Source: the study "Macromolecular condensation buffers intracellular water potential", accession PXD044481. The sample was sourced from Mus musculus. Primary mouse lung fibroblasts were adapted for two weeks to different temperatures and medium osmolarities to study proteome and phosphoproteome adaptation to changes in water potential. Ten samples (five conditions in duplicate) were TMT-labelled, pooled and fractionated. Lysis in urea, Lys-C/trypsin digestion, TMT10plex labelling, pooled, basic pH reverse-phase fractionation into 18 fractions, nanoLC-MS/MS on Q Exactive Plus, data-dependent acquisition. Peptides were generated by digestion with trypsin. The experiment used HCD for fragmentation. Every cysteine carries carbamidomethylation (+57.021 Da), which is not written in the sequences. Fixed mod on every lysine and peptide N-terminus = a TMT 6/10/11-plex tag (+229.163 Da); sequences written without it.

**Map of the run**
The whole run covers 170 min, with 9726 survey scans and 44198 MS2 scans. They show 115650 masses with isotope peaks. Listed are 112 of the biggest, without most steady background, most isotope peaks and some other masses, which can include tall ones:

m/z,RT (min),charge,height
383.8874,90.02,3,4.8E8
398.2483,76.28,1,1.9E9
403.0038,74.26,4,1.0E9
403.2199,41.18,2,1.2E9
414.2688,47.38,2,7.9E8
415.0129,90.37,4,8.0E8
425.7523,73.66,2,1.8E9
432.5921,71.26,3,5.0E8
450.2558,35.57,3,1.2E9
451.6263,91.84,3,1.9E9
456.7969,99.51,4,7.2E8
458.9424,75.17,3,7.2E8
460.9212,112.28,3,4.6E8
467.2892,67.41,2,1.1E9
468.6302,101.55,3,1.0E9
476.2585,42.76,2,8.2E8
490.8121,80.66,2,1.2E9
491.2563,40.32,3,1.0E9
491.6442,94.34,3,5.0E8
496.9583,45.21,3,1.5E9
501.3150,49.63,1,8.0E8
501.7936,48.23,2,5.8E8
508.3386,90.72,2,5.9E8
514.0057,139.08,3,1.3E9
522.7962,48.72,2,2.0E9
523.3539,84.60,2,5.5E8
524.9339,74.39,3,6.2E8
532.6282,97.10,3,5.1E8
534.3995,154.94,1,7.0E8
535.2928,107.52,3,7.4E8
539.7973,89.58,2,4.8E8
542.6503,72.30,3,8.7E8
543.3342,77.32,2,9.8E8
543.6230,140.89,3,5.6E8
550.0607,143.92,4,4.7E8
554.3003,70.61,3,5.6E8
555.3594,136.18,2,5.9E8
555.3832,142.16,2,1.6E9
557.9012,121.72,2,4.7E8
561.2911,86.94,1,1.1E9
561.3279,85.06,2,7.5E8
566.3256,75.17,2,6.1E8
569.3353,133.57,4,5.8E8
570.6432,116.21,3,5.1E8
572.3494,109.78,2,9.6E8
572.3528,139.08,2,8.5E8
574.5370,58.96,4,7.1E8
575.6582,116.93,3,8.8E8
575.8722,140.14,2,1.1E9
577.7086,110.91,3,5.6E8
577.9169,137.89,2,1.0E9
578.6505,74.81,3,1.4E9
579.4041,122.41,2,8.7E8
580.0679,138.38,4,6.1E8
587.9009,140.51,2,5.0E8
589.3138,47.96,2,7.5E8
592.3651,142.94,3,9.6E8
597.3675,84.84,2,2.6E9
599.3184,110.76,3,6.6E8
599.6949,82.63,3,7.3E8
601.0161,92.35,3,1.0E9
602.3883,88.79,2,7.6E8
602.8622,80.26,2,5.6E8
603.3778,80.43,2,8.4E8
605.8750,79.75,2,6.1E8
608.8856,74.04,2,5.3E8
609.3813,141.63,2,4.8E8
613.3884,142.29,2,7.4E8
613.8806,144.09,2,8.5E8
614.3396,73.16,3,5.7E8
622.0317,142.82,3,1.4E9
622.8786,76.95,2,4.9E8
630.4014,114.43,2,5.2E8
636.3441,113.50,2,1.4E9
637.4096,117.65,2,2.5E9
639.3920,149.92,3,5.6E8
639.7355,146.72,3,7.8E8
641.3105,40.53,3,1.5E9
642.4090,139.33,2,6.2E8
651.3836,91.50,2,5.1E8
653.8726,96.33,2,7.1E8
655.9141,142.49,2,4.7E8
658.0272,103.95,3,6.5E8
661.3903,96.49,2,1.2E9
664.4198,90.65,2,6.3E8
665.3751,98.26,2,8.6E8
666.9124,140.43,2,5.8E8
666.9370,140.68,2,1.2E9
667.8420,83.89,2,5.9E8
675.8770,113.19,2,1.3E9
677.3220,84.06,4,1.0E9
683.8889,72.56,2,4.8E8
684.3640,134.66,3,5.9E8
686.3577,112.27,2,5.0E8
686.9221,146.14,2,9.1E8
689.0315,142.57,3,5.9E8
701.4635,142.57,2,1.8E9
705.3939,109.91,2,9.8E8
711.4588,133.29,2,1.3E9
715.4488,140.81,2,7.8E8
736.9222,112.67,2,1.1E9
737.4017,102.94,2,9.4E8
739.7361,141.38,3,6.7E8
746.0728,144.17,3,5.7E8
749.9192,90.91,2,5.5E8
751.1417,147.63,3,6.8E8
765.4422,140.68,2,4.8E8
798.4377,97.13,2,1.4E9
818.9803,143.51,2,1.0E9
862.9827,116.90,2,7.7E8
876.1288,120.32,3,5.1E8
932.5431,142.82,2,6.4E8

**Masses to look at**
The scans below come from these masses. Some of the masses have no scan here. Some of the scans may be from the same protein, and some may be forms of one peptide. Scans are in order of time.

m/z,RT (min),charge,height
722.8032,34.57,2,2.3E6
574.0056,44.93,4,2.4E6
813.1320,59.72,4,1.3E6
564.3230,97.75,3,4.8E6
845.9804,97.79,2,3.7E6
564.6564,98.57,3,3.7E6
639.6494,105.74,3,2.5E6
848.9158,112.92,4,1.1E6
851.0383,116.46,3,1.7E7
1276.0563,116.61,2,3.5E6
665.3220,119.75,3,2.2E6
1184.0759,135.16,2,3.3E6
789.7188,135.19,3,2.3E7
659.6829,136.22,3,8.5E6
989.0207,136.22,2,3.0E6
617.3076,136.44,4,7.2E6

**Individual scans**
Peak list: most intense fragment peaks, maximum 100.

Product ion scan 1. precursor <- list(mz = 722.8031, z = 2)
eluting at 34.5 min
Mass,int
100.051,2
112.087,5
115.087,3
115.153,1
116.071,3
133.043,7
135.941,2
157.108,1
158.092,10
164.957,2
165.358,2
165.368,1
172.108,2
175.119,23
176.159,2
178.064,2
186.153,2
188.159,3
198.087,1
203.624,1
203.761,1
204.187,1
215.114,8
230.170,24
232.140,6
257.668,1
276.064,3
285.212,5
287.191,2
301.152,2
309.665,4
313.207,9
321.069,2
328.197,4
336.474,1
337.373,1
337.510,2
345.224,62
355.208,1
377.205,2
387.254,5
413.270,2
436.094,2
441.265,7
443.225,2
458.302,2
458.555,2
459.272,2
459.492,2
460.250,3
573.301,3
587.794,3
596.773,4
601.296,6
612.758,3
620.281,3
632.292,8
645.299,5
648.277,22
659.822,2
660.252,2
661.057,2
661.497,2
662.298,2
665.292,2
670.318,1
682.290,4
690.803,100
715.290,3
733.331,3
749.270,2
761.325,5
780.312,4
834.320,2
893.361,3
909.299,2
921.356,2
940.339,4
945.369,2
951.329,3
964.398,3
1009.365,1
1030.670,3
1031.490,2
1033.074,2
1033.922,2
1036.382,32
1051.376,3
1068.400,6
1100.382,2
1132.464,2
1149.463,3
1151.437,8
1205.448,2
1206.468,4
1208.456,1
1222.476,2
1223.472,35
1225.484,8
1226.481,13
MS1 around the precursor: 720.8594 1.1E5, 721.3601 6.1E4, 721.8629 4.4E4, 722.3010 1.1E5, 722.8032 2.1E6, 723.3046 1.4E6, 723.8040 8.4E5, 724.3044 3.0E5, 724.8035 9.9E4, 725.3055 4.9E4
Matched peaks:
mz,ion
112.09,R-NH3 immonium
133.04,C(cam) immonium
157.11,y1-H2O
158.09,y1-NH3
175.12,y1
215.11,y2-NH3
230.17,whole tag
232.14,y2
328.20,y3-NH3
345.22,y3
377.21,b1
436.09,internal CCD
441.27,b2-CH4SO
443.23,y4-NH3
460.25,y4
601.30,b3-CH4SO
620.28,y5
665.29,b3
690.80,precursor-CH4SO(2+)
761.33,b4-CH4SO
780.31,y6
921.36,b5-CH4SO
940.34,y7
1036.38,b6-CH4SO
1051.38,y8-NH3
1068.40,y8
1100.38,b6
1149.46,b7-CH4SO
Candidates:
1. M[Oxidation]QCCCDLGR (firm, 99%)

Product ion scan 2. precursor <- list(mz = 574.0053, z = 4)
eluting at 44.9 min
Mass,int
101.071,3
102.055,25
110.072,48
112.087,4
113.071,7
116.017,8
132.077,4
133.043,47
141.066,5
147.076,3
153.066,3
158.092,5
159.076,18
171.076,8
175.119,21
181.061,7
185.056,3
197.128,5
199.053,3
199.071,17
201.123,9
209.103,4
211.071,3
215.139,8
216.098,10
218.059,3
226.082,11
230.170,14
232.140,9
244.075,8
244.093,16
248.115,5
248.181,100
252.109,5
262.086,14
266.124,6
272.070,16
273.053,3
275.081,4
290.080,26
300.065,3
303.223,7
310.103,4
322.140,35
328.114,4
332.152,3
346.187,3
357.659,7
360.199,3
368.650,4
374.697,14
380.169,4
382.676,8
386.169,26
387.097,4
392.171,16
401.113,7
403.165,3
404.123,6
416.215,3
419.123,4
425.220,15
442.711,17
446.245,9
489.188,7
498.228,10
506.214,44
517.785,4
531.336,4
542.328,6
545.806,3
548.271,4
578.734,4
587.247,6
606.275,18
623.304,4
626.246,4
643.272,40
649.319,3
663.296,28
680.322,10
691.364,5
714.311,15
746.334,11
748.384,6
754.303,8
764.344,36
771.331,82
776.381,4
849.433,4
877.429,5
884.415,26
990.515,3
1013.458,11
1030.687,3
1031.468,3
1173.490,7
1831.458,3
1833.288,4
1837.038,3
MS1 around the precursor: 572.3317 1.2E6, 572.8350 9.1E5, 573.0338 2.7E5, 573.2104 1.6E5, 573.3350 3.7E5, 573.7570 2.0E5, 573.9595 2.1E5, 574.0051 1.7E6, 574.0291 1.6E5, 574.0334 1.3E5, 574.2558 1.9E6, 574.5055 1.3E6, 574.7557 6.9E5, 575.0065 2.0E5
Matched peaks:
mz,ion
102.06,E immonium
110.07,H immonium
112.09,R-NH3 immonium
133.04,C(cam) immonium
158.09,y1-NH3
175.12,y1
209.10,internal AH
216.10,internal NE-CO
218.06,internal GC
226.08,internal NE-H2O
230.17,whole tag
232.14,y2
244.08,internal CT-H2O
244.09,internal NE
252.11,internal HN
262.09,internal CT
266.12,internal GAH
272.07,internal EC-H2O
275.08,internal NC
290.08,internal EC
303.22,a1
322.14,y5(2+)
357.66,y6(2+)
380.17,internal GAHN
386.17,y7(2+)
392.17,y3
401.11,internal ECE-H2O
403.17,internal CEI
404.12,internal NEC
419.12,internal ECE
442.71,y8(2+)
489.19,y4-NH3
498.23,y9-H2O(2+)
506.21,y4
548.27,b3
578.73,y10-NH3(2+)
587.25,y10(2+)
626.25,y5-NH3
643.27,y5
649.32,b4
714.31,y6
746.33,b5-H2O
754.30,y7-NH3
764.34,b5
771.33,y7
849.43,a6
877.43,b6
884.42,y8
1013.46,y9
1173.49,y10
Candidates:
1. TGCTDINECEIGAHNCGR (firm, 99%)

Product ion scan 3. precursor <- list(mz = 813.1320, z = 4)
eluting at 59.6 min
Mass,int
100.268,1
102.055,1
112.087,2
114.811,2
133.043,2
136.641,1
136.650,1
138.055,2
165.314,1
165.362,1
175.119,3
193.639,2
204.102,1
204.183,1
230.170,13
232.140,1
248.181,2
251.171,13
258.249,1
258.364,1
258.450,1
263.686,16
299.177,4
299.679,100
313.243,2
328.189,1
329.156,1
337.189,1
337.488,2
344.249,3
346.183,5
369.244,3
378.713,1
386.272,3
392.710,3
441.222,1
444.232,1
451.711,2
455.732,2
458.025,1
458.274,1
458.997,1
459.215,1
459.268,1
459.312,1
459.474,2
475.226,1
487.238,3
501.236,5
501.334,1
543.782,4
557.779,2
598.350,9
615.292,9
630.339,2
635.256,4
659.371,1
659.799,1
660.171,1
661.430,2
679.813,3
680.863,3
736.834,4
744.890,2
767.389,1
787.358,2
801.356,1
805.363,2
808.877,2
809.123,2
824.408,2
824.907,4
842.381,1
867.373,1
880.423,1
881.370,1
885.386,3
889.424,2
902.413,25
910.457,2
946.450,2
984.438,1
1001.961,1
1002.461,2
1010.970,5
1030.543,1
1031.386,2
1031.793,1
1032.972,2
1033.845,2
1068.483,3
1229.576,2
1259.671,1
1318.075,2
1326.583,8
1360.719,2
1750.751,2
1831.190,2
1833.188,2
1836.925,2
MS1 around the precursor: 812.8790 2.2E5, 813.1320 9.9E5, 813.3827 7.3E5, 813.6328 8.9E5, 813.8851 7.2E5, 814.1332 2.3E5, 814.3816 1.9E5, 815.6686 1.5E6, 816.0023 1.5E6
Matched peaks:
mz,ion
102.06,E immonium
112.09,R-NH3 immonium
133.04,C(cam) immonium
175.12,y1
193.64,b1(2+)
230.17,whole tag
232.14,y2
299.68,b3(2+)
328.19,b4(2+)
329.16,y3-NH3
346.18,y3
386.27,b1
392.71,b5(2+)
451.71,y8(2+)
459.31,internal TK
475.23,y4
501.24,b7(2+)
557.78,b8(2+)
598.35,b3
615.29,b9(2+)
630.34,y9(2+)
635.26,y5
679.81,b10(2+)
680.86,y10(2+)
736.83,b11(2+)
744.89,y11(2+)
767.39,b5-NH3
787.36,y7-H2O
801.36,b12(2+)
805.36,y7
808.88,precursor-NH3(4+)
809.12,precursor-NH3(4+) M+1
824.41,b6-NH3
824.91,y12(2+)
880.42,y13-H2O(2+)
881.37,b13(2+)
885.39,y8-NH3
889.42,y13(2+)
902.41,y8
946.45,y14(2+)
984.44,b7-NH3
1001.96,y15-H2O(2+)
1002.46,y15-NH3(2+)
1010.97,y15(2+)
1068.48,y16(2+)
1229.58,b9
1259.67,y9
1318.08,y21-NH3(2+)
1326.58,y21(2+)
1360.72,y10
Candidates:
1. RPDGEGCIDENECQTKPGICENGR (firm, 99%)

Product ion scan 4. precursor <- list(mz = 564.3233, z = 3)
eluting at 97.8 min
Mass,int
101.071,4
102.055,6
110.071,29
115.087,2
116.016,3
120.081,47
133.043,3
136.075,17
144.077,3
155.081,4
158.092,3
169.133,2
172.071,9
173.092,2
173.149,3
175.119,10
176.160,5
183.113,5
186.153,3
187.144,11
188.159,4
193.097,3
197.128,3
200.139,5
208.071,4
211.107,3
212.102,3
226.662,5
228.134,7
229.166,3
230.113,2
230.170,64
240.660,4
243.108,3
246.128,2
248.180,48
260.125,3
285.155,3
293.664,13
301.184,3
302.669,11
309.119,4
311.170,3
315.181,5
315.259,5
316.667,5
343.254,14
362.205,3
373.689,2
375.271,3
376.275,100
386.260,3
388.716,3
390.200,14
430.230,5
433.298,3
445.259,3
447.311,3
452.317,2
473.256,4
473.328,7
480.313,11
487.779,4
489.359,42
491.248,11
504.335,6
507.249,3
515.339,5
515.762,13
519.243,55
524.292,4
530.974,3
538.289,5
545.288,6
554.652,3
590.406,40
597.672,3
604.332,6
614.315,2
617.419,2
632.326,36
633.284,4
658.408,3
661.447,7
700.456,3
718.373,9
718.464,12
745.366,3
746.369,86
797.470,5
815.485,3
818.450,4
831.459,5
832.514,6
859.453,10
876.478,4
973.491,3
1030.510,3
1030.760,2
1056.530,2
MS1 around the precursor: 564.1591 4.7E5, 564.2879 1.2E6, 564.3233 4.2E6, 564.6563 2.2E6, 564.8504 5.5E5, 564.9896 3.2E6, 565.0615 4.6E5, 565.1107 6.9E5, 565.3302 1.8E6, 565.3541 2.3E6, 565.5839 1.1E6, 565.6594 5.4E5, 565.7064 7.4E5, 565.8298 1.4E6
Matched peaks:
mz,ion
102.06,E immonium
133.04,C(cam) immonium
144.08,internal NG-CO
155.08,internal AT-H2O
172.07,internal NG
173.09,internal AT
200.14,internal IN-CO
212.10,internal GAT-H2O
228.13,internal IN
230.11,internal GAT
230.17,whole tag
243.11,internal NGA
285.16,internal ING
362.21,a1
376.28,y1
390.20,b1
489.36,y2
491.25,a2
519.24,b2
590.41,y3
604.33,a3
614.32,b3-H2O
632.33,b3
661.45,y4
700.46,y5-H2O
718.37,a4
718.46,y5
746.37,b4
815.49,y6-NH3
831.46,a5
832.51,y6
859.45,b5
973.49,b6
1030.51,b7
Candidates:
1. CEININGATLK (firm, 99%)

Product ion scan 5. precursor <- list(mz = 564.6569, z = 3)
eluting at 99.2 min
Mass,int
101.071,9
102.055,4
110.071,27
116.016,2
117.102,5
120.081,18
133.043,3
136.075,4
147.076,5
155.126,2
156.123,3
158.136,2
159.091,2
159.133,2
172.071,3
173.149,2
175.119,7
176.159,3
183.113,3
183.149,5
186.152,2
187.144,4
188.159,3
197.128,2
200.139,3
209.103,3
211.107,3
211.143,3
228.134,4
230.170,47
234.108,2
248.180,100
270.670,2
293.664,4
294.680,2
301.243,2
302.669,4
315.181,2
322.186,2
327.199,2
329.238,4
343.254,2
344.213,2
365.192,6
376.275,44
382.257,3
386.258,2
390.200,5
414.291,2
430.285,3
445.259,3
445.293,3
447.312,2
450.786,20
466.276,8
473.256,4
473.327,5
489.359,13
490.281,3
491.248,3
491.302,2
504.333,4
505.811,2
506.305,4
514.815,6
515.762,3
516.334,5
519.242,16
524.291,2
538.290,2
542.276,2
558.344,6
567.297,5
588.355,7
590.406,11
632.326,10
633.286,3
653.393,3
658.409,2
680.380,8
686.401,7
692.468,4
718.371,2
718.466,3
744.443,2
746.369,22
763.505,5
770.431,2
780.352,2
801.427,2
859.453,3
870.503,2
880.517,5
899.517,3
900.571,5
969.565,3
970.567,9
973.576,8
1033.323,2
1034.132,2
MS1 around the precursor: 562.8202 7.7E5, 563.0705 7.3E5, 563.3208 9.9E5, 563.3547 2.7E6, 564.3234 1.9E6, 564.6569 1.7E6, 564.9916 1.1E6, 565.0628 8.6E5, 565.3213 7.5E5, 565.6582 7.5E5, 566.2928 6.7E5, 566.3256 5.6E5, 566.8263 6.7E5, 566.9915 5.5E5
Matched peaks:
mz,ion
102.06,E immonium
133.04,C(cam) immonium
230.17,whole tag
376.28,y1
390.20,b1
489.36,y2
491.25,a2
519.24,b2
590.41,y3
632.33,b3
718.37,a4
718.47,y5
746.37,b4
859.45,b5
Candidates:
1. CEININGATLK picked at isotope +1 (firm, 99%)

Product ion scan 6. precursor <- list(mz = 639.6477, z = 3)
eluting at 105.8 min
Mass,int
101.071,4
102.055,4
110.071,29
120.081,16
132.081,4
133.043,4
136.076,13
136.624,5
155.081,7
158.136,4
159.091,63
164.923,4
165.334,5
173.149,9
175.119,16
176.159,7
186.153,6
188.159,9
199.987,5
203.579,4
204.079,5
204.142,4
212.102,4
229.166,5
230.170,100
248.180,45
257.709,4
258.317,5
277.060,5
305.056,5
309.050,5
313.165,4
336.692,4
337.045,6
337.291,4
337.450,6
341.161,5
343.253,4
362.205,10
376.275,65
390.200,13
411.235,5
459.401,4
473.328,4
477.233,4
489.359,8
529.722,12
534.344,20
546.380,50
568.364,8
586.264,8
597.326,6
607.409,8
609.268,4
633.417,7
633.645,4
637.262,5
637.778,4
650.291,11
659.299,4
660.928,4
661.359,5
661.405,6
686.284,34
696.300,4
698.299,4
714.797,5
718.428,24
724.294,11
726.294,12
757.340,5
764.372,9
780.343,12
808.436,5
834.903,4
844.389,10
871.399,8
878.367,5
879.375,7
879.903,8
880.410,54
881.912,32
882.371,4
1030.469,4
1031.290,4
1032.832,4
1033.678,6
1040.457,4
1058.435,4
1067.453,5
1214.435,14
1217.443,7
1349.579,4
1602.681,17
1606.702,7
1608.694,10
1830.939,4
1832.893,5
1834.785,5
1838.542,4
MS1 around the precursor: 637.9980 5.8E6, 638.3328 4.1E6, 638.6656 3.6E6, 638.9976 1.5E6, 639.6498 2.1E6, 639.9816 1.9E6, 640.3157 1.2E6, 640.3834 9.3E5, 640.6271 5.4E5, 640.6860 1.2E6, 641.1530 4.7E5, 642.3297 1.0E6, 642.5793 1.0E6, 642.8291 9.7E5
Matched peaks: nothing assigned
Candidates: no confident match

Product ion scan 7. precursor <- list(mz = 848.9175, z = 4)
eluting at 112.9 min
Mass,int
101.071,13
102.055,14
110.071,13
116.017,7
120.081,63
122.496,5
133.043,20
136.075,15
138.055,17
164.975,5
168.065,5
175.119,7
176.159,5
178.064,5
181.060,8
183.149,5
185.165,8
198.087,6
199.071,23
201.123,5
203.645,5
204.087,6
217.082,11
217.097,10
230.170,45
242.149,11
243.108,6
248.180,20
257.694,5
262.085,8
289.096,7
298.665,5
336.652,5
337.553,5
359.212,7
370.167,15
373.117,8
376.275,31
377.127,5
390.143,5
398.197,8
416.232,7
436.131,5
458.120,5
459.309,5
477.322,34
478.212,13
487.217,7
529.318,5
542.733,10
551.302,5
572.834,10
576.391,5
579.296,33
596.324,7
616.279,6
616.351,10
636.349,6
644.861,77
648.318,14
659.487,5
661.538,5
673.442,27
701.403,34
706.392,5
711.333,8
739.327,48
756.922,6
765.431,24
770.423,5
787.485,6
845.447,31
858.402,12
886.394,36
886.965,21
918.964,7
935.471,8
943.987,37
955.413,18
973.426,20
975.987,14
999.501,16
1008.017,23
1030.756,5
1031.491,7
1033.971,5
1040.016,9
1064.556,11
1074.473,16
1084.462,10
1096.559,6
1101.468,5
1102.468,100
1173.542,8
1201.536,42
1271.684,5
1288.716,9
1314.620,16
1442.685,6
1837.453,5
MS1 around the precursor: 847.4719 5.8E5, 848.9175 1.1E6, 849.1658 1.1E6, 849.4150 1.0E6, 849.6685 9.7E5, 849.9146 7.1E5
Matched peaks:
mz,ion
101.07,Q immonium
102.06,E immonium
120.08,F immonium
133.04,C(cam) immonium
136.08,Y immonium
199.07,internal SE-H2O
201.12,internal VT
217.08,internal SE
230.17,whole tag
242.15,internal LQ
243.11,internal QN
262.09,internal NM[Oxidation]
289.10,internal CQ
359.21,b1
376.28,y1
390.14,internal QNM[Oxidation]
416.23,b2
436.13,internal M[Oxidation]CQ
459.31,y2-H2O
477.32,y2
529.32,y7(2+)
551.30,a3
572.83,y8(2+)
576.39,y3
579.30,b3
616.35,y9(2+)
636.35,y10-NH3(2+)
644.86,y10(2+)
673.44,y4
701.40,y11(2+)
711.33,a4
739.33,b4
756.92,y12-NH3(2+)
765.43,y12(2+)
787.49,y5
845.45,y13(2+)
858.40,a5
886.39,b5
886.97,y14-CH4SO(2+)
918.96,y14(2+)
943.99,y15-CH4SO(2+)
955.41,b6-H2O
973.43,b6
975.99,y15(2+)
1008.02,y16-CH4SO(2+)
1040.02,y16(2+)
1064.56,y17-CH4SO(2+)
1074.47,a7
1084.46,b7-H2O
1096.56,y17(2+)
1102.47,b7
1173.54,a8
1201.54,b8
1271.68,y10-NH3
1288.72,y10
1314.62,b9
1442.69,b10
Candidates:
1. EGYCFSEVLQNM[Oxidation]CQIGSSNRNPVTK (firm, 99%)

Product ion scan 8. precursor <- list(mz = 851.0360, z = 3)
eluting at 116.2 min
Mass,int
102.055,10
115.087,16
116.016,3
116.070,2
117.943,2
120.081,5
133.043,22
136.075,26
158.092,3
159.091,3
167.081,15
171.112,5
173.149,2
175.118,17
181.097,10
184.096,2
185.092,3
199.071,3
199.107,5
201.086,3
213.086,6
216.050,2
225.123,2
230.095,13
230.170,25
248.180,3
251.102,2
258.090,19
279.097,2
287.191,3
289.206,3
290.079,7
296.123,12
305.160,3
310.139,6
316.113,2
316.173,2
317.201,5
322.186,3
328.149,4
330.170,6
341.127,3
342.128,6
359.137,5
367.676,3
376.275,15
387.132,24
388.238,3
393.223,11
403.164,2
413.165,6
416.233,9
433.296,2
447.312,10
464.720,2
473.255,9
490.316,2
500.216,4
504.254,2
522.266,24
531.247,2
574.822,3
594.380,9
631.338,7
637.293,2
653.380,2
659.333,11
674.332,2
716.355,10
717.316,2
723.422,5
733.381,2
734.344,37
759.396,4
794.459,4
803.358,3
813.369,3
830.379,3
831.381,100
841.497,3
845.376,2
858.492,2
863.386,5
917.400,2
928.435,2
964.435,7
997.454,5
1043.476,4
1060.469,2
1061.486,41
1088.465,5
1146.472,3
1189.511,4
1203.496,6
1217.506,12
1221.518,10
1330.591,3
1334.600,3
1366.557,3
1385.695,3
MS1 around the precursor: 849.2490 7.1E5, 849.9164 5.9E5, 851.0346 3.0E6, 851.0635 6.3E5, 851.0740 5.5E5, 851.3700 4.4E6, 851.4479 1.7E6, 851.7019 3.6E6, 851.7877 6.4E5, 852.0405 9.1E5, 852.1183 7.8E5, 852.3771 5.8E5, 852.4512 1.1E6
Matched peaks:
mz,ion
102.06,E immonium
120.08,F immonium
133.04,C(cam) immonium
158.09,y1-NH3
159.09,W immonium
171.11,internal PT-CO
175.12,y1
181.10,internal PT-H2O
185.09,internal DP-CO
199.11,internal PT
201.09,internal EA
213.09,internal DP
230.10,internal PC-CO
230.17,whole tag
258.09,internal PC
287.19,b1
290.08,internal CE
305.16,y2-NH3
310.14,internal PTE-H2O
316.11,internal DEA
322.19,y2
328.15,internal PTE
342.13,internal EPD
359.14,internal WGD
367.68,y6(2+)
387.13,internal PCE
388.24,a2
393.22,y3
403.16,internal CEL
413.17,internal PDEA
416.23,b2
473.26,b3
500.22,internal PCEL
504.25,y4-H2O
522.27,y4
531.25,y9(2+)
631.34,a4
637.29,y5
659.33,b4
716.36,b5
717.32,y6-NH3
734.34,y6
813.37,b6-H2O
831.38,b6
863.39,y7
928.44,b7
964.44,y8
1043.48,y9-H2O
1060.47,a8
1061.49,y9
1088.47,b8
1189.51,a9
1203.50,y10-H2O
1217.51,b9
1221.52,y10
1330.59,b10
1334.60,y11
Candidates:
1. GEGWGDPCELCPTEPDEAFR (firm, 99%)

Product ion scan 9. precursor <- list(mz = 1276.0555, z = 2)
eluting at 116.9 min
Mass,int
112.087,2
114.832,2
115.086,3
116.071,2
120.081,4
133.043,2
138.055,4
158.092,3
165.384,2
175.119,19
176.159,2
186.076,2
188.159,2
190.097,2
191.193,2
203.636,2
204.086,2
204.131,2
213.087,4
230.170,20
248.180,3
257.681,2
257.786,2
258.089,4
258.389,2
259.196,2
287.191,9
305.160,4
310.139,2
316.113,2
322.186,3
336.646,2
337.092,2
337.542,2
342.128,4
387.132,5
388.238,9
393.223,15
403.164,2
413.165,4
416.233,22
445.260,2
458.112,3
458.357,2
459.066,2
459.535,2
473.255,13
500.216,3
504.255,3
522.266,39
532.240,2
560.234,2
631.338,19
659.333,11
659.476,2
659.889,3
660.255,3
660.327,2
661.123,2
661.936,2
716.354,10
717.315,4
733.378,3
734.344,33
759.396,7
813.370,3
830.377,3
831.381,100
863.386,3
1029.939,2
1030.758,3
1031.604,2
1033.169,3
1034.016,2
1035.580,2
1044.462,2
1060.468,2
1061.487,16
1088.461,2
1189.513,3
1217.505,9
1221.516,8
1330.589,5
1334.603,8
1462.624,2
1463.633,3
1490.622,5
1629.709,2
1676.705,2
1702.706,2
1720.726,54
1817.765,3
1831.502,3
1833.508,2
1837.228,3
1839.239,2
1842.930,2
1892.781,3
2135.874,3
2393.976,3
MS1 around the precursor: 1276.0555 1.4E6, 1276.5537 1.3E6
Same neutral mass as scan 8, in a different charge state. Shared peaks include scan 8's y2, y3, y4, y6, y7, y9, y10 and y11.
Matched peaks:
mz,ion
112.09,R-NH3 immonium
120.08,F immonium
133.04,C(cam) immonium
158.09,y1-NH3
175.12,y1
213.09,internal DP
230.17,whole tag
258.09,internal PC
259.20,a1
287.19,b1
305.16,y2-NH3
316.11,internal DEA
322.19,y2
342.13,internal EPD
387.13,internal PCE
388.24,a2
393.22,y3
403.16,internal CEL
413.17,internal PDEA
416.23,b2
445.26,a3
473.26,b3
500.22,internal PCEL
504.26,y4-H2O
522.27,y4
560.23,internal PDEAF
631.34,a4
659.33,b4
716.35,b5
717.32,y6-NH3
734.34,y6
813.37,b6-H2O
831.38,b6
863.39,y7
1044.46,y9-NH3
1060.47,a8
1061.49,y9
1088.46,b8
1189.51,a9
1217.51,b9
1221.52,y10
1330.59,b10
1334.60,y11
1462.62,a11
1463.63,y12
1490.62,b11
1702.71,y14-H2O
1720.73,y14
1817.77,b14
1892.78,y16
2135.87,y18
Candidates:
1. GEGWGDPCELCPTEPDEAFR (firm, 99%)

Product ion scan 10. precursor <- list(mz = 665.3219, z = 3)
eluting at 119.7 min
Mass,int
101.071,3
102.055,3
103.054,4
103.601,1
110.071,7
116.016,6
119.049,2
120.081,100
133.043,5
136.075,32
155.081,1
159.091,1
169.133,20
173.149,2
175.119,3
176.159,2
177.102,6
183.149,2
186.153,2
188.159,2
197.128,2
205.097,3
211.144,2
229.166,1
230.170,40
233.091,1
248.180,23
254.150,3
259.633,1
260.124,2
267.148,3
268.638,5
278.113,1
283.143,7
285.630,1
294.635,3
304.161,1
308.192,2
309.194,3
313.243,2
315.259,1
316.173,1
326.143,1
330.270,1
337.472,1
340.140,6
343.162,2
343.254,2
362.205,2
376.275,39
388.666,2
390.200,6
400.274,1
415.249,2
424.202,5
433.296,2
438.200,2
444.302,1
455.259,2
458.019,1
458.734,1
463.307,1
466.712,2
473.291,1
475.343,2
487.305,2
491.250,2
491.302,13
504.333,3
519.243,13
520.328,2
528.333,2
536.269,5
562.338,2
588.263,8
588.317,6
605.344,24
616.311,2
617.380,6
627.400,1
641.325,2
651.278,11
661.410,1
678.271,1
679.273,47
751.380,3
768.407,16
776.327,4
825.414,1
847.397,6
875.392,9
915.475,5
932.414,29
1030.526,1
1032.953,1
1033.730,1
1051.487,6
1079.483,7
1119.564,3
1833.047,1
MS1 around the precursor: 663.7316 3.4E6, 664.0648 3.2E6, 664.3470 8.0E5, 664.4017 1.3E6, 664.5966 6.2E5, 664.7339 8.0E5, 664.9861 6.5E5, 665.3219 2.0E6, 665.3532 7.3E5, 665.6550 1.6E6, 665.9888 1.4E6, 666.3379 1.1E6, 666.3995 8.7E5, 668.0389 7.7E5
Matched peaks:
mz,ion
102.06,E immonium
120.08,F immonium
133.04,C(cam) immonium
136.08,Y immonium
169.13,internal PV-CO
177.10,internal GF-CO
197.13,internal PV
205.10,internal GF
230.17,whole tag
254.15,internal PVG
278.11,internal YN
362.21,a1
376.28,y1
390.20,b1
473.29,y2-H2O
491.25,a2
491.30,y2
519.24,b2
588.32,y3-NH3
605.34,y3
651.28,a3
679.27,b3
751.38,y4-NH3
768.41,y4
776.33,b4
847.40,a5
875.39,b5
915.48,y5
932.41,b6
1051.49,a7
1079.48,b7
1119.56,y7
Candidates:
1. CECPVGFFYNDK (firm, 99%)

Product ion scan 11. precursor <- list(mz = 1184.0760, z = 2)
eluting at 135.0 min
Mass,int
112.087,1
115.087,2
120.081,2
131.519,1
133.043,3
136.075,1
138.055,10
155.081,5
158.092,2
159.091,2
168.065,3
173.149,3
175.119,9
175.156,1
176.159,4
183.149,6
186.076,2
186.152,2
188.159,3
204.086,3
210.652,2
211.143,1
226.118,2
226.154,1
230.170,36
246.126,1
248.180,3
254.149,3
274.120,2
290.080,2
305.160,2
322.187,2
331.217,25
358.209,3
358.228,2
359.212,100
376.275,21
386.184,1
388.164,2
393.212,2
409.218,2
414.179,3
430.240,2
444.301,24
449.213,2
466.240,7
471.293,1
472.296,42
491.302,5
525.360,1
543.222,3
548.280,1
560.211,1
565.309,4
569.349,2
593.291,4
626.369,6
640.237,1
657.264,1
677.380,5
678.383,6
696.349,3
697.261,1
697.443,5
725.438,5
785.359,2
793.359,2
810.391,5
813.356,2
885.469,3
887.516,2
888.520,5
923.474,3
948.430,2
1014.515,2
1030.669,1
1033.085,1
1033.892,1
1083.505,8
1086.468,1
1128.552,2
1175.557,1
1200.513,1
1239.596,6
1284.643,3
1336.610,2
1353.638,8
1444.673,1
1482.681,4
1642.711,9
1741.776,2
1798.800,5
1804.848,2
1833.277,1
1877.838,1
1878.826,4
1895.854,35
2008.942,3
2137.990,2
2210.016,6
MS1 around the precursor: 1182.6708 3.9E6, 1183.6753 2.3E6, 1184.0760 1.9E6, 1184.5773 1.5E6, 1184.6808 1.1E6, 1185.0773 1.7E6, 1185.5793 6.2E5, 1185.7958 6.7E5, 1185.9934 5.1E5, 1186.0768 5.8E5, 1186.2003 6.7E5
Matched peaks:
mz,ion
112.09,R-NH3 immonium
120.08,F immonium
133.04,C(cam) immonium
155.08,internal PG
158.09,y1-NH3
175.12,y1
183.15,internal IP-CO
211.14,internal IP
230.17,whole tag
246.13,internal CI-CO
254.15,internal PGV
274.12,internal CI
290.08,internal CE
305.16,y2-NH3
322.19,y2
331.22,a1
359.21,b1
388.16,internal CIN
409.22,y3
414.18,internal PGVC
444.30,a2
449.21,y4-NH3
466.24,y4
472.30,b2
543.22,internal PGVCE
548.28,y5-NH3
565.31,y5
569.35,b3
626.37,b4
657.26,internal PGVCEN
696.35,y6
697.44,a5
725.44,b5
793.36,y7-NH3
810.39,y7
885.47,b6
923.47,y8
948.43,y17(2+)
1014.52,b7
1083.51,y9
1128.55,b8
1175.56,precursor-NH3(2+)
1239.60,y11
1284.64,b10
1336.61,y12-NH3
1353.64,y12
1444.67,b11
1482.68,y13
1642.71,y14
1741.78,y15
1798.80,y16
1877.84,y17-H2O
1878.83,y17-NH3
1895.85,y17
2008.94,y18
Candidates:
1. EIPGVCENGVCINMVGSFR (firm, 99%)

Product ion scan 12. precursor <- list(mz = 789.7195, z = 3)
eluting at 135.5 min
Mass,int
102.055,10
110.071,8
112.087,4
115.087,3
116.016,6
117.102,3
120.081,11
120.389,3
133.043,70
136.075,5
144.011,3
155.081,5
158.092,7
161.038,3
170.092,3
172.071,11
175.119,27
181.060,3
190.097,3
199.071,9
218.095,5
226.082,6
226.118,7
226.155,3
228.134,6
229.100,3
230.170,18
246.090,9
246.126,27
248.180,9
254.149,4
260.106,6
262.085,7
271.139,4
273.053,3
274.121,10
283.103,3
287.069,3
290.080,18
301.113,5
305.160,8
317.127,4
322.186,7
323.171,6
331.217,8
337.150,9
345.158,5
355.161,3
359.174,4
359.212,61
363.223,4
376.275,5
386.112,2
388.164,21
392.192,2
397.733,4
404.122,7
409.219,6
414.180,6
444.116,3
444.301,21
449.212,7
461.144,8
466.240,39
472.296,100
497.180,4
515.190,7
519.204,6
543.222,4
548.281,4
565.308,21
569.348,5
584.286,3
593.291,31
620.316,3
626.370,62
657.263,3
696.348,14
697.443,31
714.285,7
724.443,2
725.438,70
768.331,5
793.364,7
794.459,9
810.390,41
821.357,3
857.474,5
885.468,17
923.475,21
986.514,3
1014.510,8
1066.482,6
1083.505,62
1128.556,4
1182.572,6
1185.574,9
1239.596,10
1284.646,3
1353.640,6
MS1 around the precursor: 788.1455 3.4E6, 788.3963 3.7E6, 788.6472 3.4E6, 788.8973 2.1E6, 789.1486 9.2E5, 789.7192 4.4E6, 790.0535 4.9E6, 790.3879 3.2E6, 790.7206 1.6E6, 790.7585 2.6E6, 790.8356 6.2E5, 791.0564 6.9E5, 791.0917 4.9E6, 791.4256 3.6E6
The same neutral mass as scan 11, in a different charge state and at about the same time. Shared peaks include scan 11's y4, y5, y6, y7, y8, y9, y11 and y12.
Matched peaks:
mz,ion
102.06,E immonium
112.09,R-NH3 immonium
120.08,F immonium
133.04,C(cam) immonium
155.08,internal PG
158.09,y1-NH3
172.07,internal NG
175.12,y1
218.10,internal NM-CO
228.13,internal IN
230.17,whole tag
246.09,internal NM
246.13,internal CI-CO
254.15,internal PGV
260.11,internal VC
262.09,internal CE-CO
271.14,internal NGV
274.12,internal CI
283.10,internal ENG-H2O
290.08,internal CE
301.11,internal ENG
305.16,y2-NH3
317.13,internal GVC
322.19,y2
331.22,a1
345.16,internal NMV
359.17,internal INM
359.21,b1
386.11,internal CEN-H2O
388.16,internal CIN
392.19,y3-NH3
404.12,internal CEN
409.22,y3
414.18,internal PGVC
444.30,a2
449.21,y4-NH3
461.14,internal CENG
466.24,y4
472.30,b2
519.20,internal CINM
543.22,internal PGVCE
548.28,y5-NH3
565.31,y5
569.35,b3
626.37,b4
657.26,internal PGVCEN
696.35,y6
697.44,a5
725.44,b5
793.36,y7-NH3
810.39,y7
857.47,a6
885.47,b6
923.48,y8
986.51,a7
1014.51,b7
1066.48,y9-NH3
1083.51,y9
1128.56,b8
1182.57,y10
1185.57,b9
1239.60,y11
1284.65,b10
1353.64,y12
Candidates:
1. EIPGVCENGVCINMVGSFR (firm, 99%)

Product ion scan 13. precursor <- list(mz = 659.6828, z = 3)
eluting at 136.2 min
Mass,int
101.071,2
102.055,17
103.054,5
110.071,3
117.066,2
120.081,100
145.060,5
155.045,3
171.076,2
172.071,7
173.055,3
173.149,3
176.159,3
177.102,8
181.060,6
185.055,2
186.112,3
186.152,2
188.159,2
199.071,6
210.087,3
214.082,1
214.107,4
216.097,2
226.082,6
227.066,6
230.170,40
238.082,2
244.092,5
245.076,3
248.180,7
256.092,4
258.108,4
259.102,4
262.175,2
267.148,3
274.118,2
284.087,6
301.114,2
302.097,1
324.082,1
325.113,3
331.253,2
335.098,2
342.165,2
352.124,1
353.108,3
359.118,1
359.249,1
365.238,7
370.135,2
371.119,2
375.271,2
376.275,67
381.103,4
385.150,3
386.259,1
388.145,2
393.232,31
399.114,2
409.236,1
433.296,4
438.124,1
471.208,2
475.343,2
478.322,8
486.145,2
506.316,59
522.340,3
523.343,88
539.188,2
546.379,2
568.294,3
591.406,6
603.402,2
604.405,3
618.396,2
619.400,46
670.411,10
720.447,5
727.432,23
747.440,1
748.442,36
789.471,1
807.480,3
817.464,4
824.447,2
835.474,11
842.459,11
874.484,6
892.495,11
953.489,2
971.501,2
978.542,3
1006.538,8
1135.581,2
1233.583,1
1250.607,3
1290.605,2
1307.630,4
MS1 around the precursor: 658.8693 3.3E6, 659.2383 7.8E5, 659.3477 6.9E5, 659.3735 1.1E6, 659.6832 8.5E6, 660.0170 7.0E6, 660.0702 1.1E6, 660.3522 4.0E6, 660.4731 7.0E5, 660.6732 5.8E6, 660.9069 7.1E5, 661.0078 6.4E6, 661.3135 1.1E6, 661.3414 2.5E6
Matched peaks:
mz,ion
102.06,E immonium
117.07,internal SG-CO
120.08,F immonium
145.06,internal SG
172.07,internal GN
173.06,internal DG
216.10,internal NE-CO
226.08,internal NE-H2O
227.07,internal ED-H2O
230.17,whole tag
244.09,internal NE
245.08,internal ED
259.10,internal SGN
262.18,y2(2+)
284.09,internal EDG-H2O
301.11,internal GNE
302.10,internal EDG
359.12,internal NED
359.25,y1-NH3
365.24,a1
376.28,y1
388.15,internal ESGN
393.23,b1
478.32,a2
506.32,b2
523.34,y2
591.41,a3
619.40,b3
670.41,y3
720.45,a4
727.43,y4
748.44,b4
807.48,a5
817.46,b5-H2O
824.45,y5-H2O
835.47,b5
842.46,y5
874.48,b6-H2O
892.50,b6
953.49,y6-H2O
971.50,y6
978.54,a7
1006.54,b7
1135.58,b8
1233.58,b9-NH3
1250.61,b9
1290.61,b10-NH3
1307.63,b10
Candidates:
1. YLIESGNEDGFFK (firm, 99%)

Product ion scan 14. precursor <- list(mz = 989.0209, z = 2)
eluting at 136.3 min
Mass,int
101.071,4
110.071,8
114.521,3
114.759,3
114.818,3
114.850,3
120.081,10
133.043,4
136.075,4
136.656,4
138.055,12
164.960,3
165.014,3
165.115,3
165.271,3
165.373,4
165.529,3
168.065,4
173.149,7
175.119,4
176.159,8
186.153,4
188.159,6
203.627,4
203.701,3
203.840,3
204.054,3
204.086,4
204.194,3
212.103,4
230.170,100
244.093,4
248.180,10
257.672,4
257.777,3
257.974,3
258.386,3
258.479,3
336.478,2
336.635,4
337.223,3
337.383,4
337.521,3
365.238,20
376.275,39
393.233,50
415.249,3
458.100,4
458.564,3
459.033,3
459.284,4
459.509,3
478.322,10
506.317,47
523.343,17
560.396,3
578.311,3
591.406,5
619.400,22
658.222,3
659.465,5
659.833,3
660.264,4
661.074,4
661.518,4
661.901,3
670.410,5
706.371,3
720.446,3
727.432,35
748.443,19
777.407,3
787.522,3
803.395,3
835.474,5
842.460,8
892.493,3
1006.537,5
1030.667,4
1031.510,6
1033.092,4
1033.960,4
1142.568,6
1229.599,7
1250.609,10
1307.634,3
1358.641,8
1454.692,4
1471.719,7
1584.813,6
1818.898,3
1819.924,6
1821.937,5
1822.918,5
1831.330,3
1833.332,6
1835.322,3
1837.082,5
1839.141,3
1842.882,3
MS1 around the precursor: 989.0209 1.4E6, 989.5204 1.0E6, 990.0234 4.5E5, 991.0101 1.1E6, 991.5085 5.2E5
The same neutral mass as scan 13, at another charge and at about the same time. Shared peaks include that scan's b7, b9, b10, y1, y2, y3, y4 and y5.
Matched peaks:
mz,ion
120.08,F immonium
136.08,Y immonium
230.17,whole tag
244.09,internal NE
365.24,a1
376.28,y1
393.23,b1
478.32,a2
506.32,b2
523.34,y2
591.41,a3
619.40,b3
670.41,y3
720.45,a4
727.43,y4
748.44,b4
835.47,b5
842.46,y5
892.49,b6
1006.54,b7
1142.57,y8
1229.60,y9
1250.61,b9
1307.63,b10
1358.64,y10
1454.69,b11
1471.72,y11
1584.81,y12
Candidates:
1. YLIESGNEDGFFK (firm, 99%)

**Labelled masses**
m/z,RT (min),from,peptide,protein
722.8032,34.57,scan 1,M[Oxidation]QCCCDLGR,Fbn1
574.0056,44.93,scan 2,TGCTDINECEIGAHNCGR,Fbn1
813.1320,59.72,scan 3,RPDGEGCIDENECQTKPGICENGR,Fbn1
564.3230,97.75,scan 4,CEININGATLK,Fbn1
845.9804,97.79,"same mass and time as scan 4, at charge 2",CEININGATLK,Fbn1
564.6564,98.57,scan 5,CEININGATLK picked at isotope +1,Fbn1
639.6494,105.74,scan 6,no label,-
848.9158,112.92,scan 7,EGYCFSEVLQNM[Oxidation]CQIGSSNRNPVTK,Fbn1
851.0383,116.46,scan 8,GEGWGDPCELCPTEPDEAFR,Fbn1
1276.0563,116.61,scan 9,GEGWGDPCELCPTEPDEAFR,Fbn1
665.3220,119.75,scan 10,CECPVGFFYNDK,Fbn1
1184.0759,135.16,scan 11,EIPGVCENGVCINMVGSFR,Fbn1
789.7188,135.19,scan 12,EIPGVCENGVCINMVGSFR,Fbn1
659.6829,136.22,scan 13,YLIESGNEDGFFK,Fbn1
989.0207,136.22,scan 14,YLIESGNEDGFFK,Fbn1
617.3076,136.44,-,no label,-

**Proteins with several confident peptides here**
- Scans 1, 2, 3, 4, 5, 7, 8, 9, 10, 11, 12, 13 and 14: 9 peptides of Fibrillin-1 (Fbn1, Q61554). These scans cover residues 356-364, 864-874, 1320-1337, 1774-1804, 2091-2110, 2285-2308, 2338-2362 and 2795-2807 of its 2873 residues.